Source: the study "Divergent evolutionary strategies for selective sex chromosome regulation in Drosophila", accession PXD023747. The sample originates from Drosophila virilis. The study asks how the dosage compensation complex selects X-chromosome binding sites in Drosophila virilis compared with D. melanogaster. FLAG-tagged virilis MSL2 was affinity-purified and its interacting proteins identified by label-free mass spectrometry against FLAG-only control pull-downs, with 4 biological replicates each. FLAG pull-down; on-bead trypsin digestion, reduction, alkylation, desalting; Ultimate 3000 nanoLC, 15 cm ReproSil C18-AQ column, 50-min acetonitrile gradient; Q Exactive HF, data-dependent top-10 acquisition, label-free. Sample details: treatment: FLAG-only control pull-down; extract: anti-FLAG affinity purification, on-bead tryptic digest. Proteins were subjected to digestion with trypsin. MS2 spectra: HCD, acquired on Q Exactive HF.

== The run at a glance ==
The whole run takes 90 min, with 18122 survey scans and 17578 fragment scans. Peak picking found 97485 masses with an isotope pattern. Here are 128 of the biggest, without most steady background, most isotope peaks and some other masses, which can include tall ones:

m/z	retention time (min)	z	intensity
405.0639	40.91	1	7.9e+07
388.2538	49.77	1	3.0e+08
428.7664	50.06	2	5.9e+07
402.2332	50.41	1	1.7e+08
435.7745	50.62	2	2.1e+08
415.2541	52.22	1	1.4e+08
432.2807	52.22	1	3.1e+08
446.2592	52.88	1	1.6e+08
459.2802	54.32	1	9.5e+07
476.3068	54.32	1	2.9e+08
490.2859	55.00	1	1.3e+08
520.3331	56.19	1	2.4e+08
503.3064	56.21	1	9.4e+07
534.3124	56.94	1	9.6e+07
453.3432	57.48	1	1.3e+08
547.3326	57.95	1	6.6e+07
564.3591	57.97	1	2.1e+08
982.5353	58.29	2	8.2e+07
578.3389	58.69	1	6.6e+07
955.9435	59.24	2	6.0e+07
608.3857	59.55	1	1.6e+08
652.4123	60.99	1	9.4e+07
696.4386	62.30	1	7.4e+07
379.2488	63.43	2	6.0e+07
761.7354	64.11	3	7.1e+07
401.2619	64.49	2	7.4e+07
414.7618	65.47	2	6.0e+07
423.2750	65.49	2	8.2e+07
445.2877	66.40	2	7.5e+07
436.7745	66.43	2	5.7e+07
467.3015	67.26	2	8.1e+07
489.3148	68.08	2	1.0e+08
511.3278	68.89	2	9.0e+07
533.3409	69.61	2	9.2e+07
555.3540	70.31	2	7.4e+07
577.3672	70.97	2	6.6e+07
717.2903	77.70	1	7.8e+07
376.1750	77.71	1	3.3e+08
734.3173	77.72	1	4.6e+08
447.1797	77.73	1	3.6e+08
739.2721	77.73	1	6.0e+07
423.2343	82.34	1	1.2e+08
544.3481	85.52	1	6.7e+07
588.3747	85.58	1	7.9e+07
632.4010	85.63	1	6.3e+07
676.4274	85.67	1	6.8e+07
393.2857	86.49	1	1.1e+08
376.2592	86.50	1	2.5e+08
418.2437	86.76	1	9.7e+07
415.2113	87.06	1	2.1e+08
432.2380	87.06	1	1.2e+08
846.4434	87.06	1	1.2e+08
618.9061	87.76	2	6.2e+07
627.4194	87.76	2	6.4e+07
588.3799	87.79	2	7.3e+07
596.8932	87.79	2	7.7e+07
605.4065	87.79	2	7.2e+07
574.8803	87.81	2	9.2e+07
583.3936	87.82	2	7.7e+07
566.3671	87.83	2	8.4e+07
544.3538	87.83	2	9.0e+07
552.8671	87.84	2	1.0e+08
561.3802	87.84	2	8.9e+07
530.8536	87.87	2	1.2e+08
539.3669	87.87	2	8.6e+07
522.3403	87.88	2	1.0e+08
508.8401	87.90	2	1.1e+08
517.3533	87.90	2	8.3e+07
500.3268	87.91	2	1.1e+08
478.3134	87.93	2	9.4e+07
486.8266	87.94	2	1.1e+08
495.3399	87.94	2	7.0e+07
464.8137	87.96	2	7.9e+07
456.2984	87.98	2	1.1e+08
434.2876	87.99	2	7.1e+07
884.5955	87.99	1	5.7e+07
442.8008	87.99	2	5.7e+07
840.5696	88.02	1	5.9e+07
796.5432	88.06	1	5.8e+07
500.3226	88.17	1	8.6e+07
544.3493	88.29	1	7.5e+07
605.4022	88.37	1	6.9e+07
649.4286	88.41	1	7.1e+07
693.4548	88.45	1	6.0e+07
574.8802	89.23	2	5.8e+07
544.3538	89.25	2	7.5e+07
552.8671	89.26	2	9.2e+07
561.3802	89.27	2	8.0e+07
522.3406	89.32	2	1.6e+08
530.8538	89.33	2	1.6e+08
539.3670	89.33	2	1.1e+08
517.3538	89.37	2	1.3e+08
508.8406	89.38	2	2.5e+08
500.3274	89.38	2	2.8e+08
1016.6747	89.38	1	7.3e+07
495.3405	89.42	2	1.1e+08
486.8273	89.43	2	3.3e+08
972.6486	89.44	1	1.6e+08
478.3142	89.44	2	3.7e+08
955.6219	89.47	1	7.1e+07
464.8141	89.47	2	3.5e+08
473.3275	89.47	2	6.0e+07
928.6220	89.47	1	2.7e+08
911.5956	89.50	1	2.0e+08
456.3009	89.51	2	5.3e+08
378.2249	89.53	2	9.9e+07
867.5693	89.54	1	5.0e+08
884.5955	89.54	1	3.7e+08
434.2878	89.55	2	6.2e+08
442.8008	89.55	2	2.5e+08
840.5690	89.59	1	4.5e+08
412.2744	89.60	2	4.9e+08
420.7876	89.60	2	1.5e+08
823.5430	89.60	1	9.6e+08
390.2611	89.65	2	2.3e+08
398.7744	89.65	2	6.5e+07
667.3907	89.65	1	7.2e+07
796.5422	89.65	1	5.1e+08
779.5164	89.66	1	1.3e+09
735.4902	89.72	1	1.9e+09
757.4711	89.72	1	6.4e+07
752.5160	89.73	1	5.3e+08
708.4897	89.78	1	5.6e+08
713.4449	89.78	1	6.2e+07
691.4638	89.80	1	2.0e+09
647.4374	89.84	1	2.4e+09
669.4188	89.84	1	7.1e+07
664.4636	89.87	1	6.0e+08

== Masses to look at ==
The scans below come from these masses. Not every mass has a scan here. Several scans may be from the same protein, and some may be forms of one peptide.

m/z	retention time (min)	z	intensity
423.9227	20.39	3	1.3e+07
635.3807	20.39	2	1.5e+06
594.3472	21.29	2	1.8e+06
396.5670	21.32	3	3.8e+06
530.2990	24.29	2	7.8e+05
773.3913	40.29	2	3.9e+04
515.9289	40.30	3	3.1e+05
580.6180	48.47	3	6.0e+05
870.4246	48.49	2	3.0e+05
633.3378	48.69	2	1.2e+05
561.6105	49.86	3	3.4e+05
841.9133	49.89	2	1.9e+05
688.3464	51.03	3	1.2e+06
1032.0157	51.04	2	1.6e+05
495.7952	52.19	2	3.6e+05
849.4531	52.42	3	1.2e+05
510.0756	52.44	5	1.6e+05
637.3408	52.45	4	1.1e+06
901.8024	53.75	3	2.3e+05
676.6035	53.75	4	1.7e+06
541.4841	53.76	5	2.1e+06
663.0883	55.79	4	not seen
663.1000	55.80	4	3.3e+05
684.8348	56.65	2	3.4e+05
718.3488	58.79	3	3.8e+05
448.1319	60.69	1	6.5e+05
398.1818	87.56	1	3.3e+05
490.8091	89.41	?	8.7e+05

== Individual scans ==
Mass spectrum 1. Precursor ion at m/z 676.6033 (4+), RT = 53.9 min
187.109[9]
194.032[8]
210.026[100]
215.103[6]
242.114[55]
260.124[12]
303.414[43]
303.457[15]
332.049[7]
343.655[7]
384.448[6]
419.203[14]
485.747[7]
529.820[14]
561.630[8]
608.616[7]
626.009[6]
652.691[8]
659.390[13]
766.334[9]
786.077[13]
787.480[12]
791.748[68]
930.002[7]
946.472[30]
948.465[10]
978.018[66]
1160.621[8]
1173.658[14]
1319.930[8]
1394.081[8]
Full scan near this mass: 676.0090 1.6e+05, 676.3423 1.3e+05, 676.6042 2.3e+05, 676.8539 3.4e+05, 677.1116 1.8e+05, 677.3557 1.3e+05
Match: STAAPPSHPPTQQMVDASIKNLKER
ID confidence: 90%
Source protein: Histone H1.3 (His1.3, Q94972) (or a close relative)
Explained peaks:
187.109  internal-VD-28
215.103  internal-VD
242.114  b3-18
260.124  b3
419.203  internal-PPSH
529.820  y9^2
659.390  y5
787.480  y6
791.748  y21^3
978.018  y17^2
1173.658  y10

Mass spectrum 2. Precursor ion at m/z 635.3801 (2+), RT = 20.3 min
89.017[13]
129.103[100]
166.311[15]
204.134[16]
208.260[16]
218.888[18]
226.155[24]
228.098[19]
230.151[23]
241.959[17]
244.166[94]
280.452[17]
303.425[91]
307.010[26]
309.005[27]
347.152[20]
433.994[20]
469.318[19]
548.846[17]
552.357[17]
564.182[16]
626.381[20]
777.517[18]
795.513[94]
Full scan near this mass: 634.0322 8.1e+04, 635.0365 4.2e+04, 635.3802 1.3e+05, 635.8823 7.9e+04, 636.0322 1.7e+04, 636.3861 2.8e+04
Match: SSATKPKTPKPK
ID confidence: 90%
Source protein: Histone H1.3 (His1.3, Q94972) (or a close relative)
Explained peaks:
129.103  y1-18
226.155  y2-18
228.098  b3-18
244.166  y2
347.152  b4
469.318  y4
552.357  y5-18
626.381  p-18^2
795.513  y7

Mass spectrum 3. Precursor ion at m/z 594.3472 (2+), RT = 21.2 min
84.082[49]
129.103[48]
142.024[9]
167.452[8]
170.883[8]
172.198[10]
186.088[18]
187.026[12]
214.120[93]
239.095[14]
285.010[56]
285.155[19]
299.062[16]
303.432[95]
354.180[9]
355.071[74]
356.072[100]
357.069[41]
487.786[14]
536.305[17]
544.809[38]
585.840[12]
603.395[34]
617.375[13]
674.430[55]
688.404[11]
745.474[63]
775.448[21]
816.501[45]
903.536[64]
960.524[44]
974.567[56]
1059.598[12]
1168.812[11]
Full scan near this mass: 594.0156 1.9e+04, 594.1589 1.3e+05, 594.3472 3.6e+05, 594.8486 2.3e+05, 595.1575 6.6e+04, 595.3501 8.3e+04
Match: VNASAAAATKRK
ID confidence: 99%
Source protein: a variant or close relative of Histone H1.3 (His1.3, Q94972)
Explained peaks:
84.082  imm(K-17)
129.103  y1-18
186.088  internal-NA
214.120  b2
285.155  b3
354.180  b4-18
487.786  y10^2
536.305  y11-17^2
544.809  y11^2
585.840  p-17^2
603.395  y5
674.430  y6
745.474  y7
816.501  y8
903.536  y9
974.567  y10

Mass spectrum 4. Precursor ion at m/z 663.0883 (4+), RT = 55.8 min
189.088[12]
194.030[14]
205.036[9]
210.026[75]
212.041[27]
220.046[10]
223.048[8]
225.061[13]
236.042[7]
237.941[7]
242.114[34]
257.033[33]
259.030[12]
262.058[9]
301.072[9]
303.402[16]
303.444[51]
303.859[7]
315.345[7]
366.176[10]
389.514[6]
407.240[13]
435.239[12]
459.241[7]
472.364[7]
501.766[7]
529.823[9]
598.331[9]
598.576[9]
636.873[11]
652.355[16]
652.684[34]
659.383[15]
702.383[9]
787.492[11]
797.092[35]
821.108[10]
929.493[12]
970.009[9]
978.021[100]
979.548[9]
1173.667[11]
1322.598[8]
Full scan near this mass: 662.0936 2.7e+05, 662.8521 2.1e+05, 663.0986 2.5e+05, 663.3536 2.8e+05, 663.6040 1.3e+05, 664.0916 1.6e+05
Match: STAPPSHPPTQQ(deam)M(ox)VDASIKNLKER
ID confidence: 35%
Other possibilities: STAPPSHPPTQ(deam)QM(ox)VDASIKNLKER (35%); STAPPSH(ox)PPTQQMVDASIKNLKER at M+1 (5%); STAPPSHPPTQQM(ox)VDASIKNLKER at M+1 (5%)
Source protein: a variant or close relative of Histone H1.3 (His1.3, Q94972)
Explained peaks, assuming the first:
189.088  b2
242.114  b3-18
529.823  y9^2
636.873  y11^2
659.383  y5
787.492  y6
1173.667  y10

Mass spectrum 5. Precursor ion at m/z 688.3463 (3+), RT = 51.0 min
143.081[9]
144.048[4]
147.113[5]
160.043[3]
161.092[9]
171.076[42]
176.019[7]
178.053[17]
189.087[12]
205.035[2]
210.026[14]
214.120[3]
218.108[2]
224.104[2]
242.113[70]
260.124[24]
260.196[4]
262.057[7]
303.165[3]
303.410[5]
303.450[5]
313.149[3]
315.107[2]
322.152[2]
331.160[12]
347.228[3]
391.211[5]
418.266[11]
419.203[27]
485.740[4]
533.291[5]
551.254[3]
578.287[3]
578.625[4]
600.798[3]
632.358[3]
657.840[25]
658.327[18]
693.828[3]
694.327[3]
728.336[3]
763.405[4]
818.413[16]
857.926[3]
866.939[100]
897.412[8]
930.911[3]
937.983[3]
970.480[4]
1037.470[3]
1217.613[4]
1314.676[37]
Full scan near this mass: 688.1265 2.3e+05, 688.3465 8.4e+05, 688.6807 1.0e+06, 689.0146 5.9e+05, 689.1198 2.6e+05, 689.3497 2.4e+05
Relative to scan 1, the neutral mass is about 640.37 Da lighter. The peaks in common include that scan's b3. Moved by the same mass, divided by the ion's charge: that scan's y6 to 147.113 (y1 here), y10 to 533.291 (y5 here), y17^2 to 657.840 (y12^2 here).
Match: STAAPPSHPPTQQMVDASIK
ID confidence: 99%
Source protein: Histone H1.3 (His1.3, Q94972) (or a close relative)
Explained peaks:
143.081  internal-AA
147.113  y1
161.092  a2
171.076  b2-18
189.087  b2
242.113  b3-18
260.124  b3
260.196  y2
303.165  a4
313.149  b4-18
322.152  internal-PSH
331.160  b4
347.228  y3
418.266  y4
419.203  internal-PPSH
533.291  y5
600.798  y11-17^2
632.358  y6
657.840  y12^2
763.405  y7
818.413  y15^2
857.926  y16-18^2
866.939  y16^2
937.983  y18^2
1217.613  y11
1314.676  y12

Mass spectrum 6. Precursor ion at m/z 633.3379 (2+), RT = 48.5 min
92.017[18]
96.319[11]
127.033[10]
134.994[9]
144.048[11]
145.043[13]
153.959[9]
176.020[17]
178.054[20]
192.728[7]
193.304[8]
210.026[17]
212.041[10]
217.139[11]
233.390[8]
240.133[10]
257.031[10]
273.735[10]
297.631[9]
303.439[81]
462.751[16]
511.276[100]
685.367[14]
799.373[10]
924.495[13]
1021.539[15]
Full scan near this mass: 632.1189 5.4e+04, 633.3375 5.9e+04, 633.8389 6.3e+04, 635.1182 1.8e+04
Match: MLPPAAPGSTAPR
ID confidence: 80%
Source protein: Protein regulator of cytokinesis 1 (Dvir\GJ18655, B4M2H5), if the peptide is right
Explained peaks:
217.139  a2
240.133  internal-PAA
462.751  y10^2
511.276  y11^2
685.367  y7
924.495  y10
1021.539  y11

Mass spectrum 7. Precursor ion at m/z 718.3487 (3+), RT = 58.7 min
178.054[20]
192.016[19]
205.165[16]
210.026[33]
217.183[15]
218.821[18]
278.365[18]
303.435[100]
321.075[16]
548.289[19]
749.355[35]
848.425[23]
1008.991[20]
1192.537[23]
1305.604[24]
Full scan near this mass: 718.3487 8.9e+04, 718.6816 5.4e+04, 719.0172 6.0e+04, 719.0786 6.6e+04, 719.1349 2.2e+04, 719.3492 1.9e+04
Match: DYRPMELETGLVSNASGSAR
ID confidence: 60%
Source protein: Ribosomal RNA-processing protein 42 (Dvir\GJ22278, B4LL43), if the peptide is right
Explained peaks:
749.355  y8
848.425  y9
1192.537  b10
1305.604  b11

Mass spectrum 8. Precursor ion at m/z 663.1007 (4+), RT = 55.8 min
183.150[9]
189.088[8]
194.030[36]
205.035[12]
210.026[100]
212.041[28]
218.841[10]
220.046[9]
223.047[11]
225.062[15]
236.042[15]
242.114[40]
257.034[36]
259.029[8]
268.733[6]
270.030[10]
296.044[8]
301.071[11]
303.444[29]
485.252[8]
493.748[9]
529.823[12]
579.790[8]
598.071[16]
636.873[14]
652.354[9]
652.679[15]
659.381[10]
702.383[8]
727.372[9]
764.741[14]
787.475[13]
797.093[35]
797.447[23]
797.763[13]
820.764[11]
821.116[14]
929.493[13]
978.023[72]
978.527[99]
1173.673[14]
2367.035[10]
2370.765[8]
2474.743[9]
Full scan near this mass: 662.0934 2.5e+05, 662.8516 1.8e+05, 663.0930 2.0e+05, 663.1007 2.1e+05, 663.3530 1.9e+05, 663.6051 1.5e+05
Match: STAPPSH(ox)PPTQQMVDASIKNLKER at M+1
ID confidence: 40%
Other possibilities: STAPPSHPPTQQM(ox)VDASIKNLKER at M+1 (15%); STAP(ox)PSHPPTQQMVDASIKNLKER at M+1 (15%); STAPP(ox)SHPPTQQMVDASIKNLKER at M+1 (15%)
The site of the modification is ambiguous.
Source protein: a variant or close relative of Histone H1.3 (His1.3, Q94972)
Explained peaks, assuming the first:
189.088  b2
242.114  b3-18
529.823  y9^2
636.873  y11^2
652.354  y17^3
659.381  y5
702.383  y12^2
764.741  y20^3
787.475  y6
797.093  y21^3
820.764  y22^3
929.493  y16^2
978.023  y17^2
978.527  y17^2 M+1
1173.673  y10

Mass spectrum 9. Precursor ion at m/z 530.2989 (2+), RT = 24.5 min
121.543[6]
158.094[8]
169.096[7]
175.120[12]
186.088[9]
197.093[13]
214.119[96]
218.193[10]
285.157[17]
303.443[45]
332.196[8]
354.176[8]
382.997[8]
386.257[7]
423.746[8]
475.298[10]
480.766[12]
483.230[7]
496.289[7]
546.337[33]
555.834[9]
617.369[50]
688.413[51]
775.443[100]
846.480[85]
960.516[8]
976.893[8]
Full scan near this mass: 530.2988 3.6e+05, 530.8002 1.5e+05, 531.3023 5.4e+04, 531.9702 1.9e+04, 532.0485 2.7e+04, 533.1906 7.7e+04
Compared with scan 3, the neutral mass is about 128.10 Da lighter. Recurring here: scan 3's b2 and b3. Shifted by that mass: that scan's y5 to 475.298 (y4 here), y6 to 546.337 (y5 here), y7 to 617.369 (y6 here), y8 to 688.413 (y7 here), y9 to 775.443 (y8 here).
Match: VNASAAAATKR
ID confidence: 99%
Source protein: Histone H1.3 (His1.3, Q94972)
Explained peaks:
158.094  y1-17
175.120  y1
186.088  internal-NA
197.093  b2-17
214.119  b2
285.157  b3
354.176  b4-18
386.257  y3-18
423.746  y9^2
475.298  y4
480.766  y10^2
546.337  y5
617.369  y6
688.413  y7
775.443  y8
846.480  y9
960.516  y10

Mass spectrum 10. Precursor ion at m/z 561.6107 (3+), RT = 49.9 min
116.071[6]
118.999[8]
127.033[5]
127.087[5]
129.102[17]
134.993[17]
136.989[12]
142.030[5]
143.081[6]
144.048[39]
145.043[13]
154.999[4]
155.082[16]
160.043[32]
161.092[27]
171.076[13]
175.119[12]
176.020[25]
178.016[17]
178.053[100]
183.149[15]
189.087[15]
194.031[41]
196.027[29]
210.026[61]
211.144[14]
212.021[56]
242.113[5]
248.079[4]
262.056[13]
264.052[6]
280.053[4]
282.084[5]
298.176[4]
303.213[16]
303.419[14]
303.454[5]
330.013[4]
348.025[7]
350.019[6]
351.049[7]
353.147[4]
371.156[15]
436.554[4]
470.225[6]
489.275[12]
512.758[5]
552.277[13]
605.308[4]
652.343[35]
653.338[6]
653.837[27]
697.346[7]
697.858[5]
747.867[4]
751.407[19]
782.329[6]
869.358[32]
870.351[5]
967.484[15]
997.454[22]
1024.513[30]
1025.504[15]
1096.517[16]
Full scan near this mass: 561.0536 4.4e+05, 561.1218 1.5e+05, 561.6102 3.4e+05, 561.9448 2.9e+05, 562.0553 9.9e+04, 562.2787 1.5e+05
Match: TSTSPIVKSFNRNEC
ID confidence: 99%
Explained peaks:
161.092  a2
171.076  b2-18
189.087  b2
605.308  y10^2
653.837  y11^2
697.346  y12^2
747.867  y13^2
782.329  y6
869.358  y7
997.454  y8
1096.517  y9

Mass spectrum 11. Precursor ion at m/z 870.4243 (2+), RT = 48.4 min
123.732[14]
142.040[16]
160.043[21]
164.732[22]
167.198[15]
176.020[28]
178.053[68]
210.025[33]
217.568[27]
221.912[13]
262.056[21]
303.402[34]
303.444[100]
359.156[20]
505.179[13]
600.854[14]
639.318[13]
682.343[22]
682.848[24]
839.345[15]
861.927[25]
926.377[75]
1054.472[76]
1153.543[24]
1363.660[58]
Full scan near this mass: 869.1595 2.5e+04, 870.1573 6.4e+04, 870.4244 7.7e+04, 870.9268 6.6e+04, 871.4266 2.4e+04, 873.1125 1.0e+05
Relative to scan 10, this peptide measures about 57.02 Da heavier. Shifted by that mass, divided by the ion's charge: that scan's y6 to 839.345, y7 to 926.377, y8 to 1054.472, y9 to 1153.543, y11^2 to 682.343.
Match: TSTSPIVKSFNRNEC(cam)
ID confidence: 90%
Explained peaks:
359.156  b4-18
682.343  y11^2
682.848  y11^2 M+1
839.345  y6
926.377  y7
1054.472  y8
1153.543  y9

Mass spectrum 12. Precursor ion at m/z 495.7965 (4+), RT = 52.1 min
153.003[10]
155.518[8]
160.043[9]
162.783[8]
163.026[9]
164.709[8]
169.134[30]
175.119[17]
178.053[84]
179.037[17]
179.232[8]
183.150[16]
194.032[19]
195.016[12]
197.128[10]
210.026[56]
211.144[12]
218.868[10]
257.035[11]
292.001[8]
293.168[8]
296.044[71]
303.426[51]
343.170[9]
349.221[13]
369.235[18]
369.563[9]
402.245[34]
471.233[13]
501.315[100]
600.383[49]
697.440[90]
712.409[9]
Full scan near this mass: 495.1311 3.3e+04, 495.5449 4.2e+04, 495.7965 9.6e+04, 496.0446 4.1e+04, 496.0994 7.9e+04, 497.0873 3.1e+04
Match: ARDQIKKPLMTPVVNLR at M+1
ID confidence: 99%
Source protein: Splicing factor 45 (Dvir\GJ13092, B4LQR0)
Explained peaks:
175.119  y1
343.170  b3
349.221  y6^2
402.245  y3
471.233  b4
501.315  y4
600.383  y5
697.440  y6
712.409  b6

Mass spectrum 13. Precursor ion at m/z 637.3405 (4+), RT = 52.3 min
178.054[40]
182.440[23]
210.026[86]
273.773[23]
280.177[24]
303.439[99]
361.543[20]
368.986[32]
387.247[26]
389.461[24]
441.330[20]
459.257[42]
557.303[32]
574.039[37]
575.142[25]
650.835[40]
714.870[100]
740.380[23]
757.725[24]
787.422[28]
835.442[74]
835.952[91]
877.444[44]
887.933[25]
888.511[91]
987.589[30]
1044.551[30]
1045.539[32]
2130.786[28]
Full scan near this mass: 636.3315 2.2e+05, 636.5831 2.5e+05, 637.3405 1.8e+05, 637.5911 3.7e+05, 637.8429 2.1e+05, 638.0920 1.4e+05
Match: KSTAAPPSHPPTQQMVDASIKNLK
ID confidence: 90%
Source protein: Histone H1.3 (His1.3, Q94972) (or a close relative)
Explained peaks:
387.247  y7^2
459.257  b5
557.303  y15^3
650.835  b13^2
714.870  b14^2
740.380  b8
835.442  y15^2
877.444  b9
888.511  y8
987.589  y9
1044.551  y19^2

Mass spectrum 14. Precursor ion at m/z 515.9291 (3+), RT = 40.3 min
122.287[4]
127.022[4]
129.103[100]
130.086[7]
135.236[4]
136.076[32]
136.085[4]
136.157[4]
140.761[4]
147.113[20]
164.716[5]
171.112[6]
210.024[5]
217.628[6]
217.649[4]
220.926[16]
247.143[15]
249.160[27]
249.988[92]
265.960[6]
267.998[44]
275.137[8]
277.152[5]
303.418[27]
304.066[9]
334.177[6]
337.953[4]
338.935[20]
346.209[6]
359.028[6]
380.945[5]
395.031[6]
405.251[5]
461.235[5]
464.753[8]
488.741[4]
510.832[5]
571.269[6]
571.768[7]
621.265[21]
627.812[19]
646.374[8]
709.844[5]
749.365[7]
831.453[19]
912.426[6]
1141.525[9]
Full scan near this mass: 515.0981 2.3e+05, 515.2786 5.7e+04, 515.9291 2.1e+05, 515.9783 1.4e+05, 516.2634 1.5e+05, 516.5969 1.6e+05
Match: KYIGATYKC(cam)DAQK
ID confidence: 99%
Source protein: Histone H1.3 (His1.3, Q94972) (or a close relative)
Explained peaks:
129.103  y1-18
130.086  y1-17
136.076  imm(Y)
147.113  y1
275.137  b2-17
334.177  internal-YIG
346.209  y3
405.251  b3
461.235  y4
571.269  y10^2
571.768  y10^2 M+1
621.265  y5
627.812  y11^2
749.365  y6
912.426  y7
1141.525  y10

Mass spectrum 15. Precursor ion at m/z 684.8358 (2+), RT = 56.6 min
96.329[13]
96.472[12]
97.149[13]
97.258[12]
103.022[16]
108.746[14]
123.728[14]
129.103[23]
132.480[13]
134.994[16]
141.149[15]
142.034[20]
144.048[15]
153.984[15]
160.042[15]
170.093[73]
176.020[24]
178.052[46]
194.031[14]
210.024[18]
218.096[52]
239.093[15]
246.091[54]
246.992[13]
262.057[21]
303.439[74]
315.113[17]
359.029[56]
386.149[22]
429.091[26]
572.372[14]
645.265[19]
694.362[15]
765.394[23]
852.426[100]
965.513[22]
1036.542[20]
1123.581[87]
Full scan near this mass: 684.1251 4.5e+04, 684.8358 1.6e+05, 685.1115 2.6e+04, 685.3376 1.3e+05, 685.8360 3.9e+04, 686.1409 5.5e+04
Match: NMSALSASTMSLR
ID confidence: 99%
Source protein: Protein regulator of cytokinesis 1 (Dvir\GJ18655, B4M2H5)
Explained peaks:
218.096  a2
246.091  b2
315.113  b3-18
386.149  b4-18
694.362  y6
765.394  y7
852.426  y8
965.513  y9
1036.542  y10
1123.581  y11

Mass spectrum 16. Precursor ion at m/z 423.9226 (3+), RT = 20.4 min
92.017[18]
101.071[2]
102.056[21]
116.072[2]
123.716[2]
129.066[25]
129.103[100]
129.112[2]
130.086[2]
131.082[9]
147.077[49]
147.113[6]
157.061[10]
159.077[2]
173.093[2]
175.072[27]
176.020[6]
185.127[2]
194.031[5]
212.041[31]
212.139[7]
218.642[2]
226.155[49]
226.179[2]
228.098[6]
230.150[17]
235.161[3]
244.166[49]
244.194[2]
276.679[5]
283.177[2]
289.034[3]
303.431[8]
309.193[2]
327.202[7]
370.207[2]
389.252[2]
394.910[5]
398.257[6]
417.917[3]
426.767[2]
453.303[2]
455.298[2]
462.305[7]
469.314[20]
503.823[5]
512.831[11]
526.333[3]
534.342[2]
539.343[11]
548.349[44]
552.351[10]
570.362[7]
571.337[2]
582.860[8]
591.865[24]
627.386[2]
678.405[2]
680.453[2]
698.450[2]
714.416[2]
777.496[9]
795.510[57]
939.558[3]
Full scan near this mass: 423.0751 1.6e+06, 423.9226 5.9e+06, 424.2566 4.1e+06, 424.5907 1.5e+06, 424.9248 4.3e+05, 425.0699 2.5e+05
The same neutral mass as scan 2, at another charge and at about the same time. The peaks in common include scan 2's y2, y4 and y7.
Match: SSATKPKTPKPK
ID confidence: 99%
Source protein: Histone H1.3 (His1.3, Q94972) (or a close relative)
Explained peaks:
129.103  y1-18
130.086  y1-17
131.082  internal-SA-28
147.077  a2
147.113  y1
157.061  b2-18
159.077  internal-SA
173.093  internal-AT
175.072  b2
212.139  internal-TK-18
226.155  y2-18
228.098  b3-18
230.150  internal-TK
235.161  y4^2
244.166  y2
276.679  y5-18^2
309.193  internal-TKP-18
327.202  internal-TKP
389.252  y7-18^2
394.910  y11^3
398.257  y7^2
417.917  p-18^3
453.303  y8-18^2
455.298  internal-TKPK
462.305  y8^2
469.314  y4
503.823  y9-18^2
512.831  y9^2
539.343  y10-18^2
548.349  y10^2
552.351  y5-18
570.362  y5
582.860  y11-18^2
591.865  y11^2
680.453  y6-18
698.450  y6
777.496  y7-18
795.510  y7

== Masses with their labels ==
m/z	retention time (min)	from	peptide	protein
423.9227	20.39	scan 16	SSATKPKTPKPK	His1.3 (or a close relative)
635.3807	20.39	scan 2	SSATKPKTPKPK	His1.3 (or a close relative)
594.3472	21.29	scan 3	VNASAAAATKRK	a variant or close relative of His1.3
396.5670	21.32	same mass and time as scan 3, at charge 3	VNASAAAATKRK	a variant or close relative of His1.3
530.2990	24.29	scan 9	VNASAAAATKR	His1.3
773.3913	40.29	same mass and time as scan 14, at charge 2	KYIGATYKC(cam)DAQK	His1.3 (or a close relative)
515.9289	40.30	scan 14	KYIGATYKC(cam)DAQK	His1.3 (or a close relative)
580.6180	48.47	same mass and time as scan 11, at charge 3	TSTSPIVKSFNRNEC(cam)	-
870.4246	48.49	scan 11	TSTSPIVKSFNRNEC(cam)	-
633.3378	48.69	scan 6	MLPPAAPGSTAPR (uncertain)	Protein regulator of cytokinesis 1 (B4M2H5), if the peptide is right
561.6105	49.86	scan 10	TSTSPIVKSFNRNEC	-
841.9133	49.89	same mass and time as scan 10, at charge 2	TSTSPIVKSFNRNEC	-
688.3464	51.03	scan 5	STAAPPSHPPTQQMVDASIK	His1.3 (or a close relative)
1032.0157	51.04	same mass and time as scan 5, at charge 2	STAAPPSHPPTQQMVDASIK	His1.3 (or a close relative)
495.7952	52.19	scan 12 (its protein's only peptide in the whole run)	ARDQIKKPLMTPVVNLR at M+1	Splicing factor 45 (B4LQR0) (rests on one peptide)
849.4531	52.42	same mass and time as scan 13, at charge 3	KSTAAPPSHPPTQQMVDASIKNLK	His1.3 (or a close relative)
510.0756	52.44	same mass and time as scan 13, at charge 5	KSTAAPPSHPPTQQMVDASIKNLK	His1.3 (or a close relative)
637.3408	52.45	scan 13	KSTAAPPSHPPTQQMVDASIKNLK	His1.3 (or a close relative)
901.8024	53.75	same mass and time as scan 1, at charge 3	STAAPPSHPPTQQMVDASIKNLKER	His1.3 (or a close relative)
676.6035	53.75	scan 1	STAAPPSHPPTQQMVDASIKNLKER	His1.3 (or a close relative)
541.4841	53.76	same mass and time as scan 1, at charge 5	STAAPPSHPPTQQMVDASIKNLKER	His1.3 (or a close relative)
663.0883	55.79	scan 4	STAPPSHPPTQQ(deam)M(ox)VDASIKNLKER (modification uncertain)	a variant or close relative of His1.3
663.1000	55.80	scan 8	STAPPSH(ox)PPTQQMVDASIKNLKER at M+1 (site uncertain)	a variant or close relative of His1.3
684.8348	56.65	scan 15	NMSALSASTMSLR	Protein regulator of cytokinesis 1 (B4M2H5)
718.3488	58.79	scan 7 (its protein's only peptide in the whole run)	DYRPMELETGLVSNASGSAR (uncertain)	Ribosomal RNA-processing protein 42 (B4LL43), if the peptide is right (rests on one peptide)
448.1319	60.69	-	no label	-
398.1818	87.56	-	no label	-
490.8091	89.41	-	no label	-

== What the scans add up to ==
- Scans 1, 2, 3, 4, 5, 8, 9, 13, 14 and 16: 8 peptides of Histone H1.3 (His1.3, Q94972) or of its close relatives.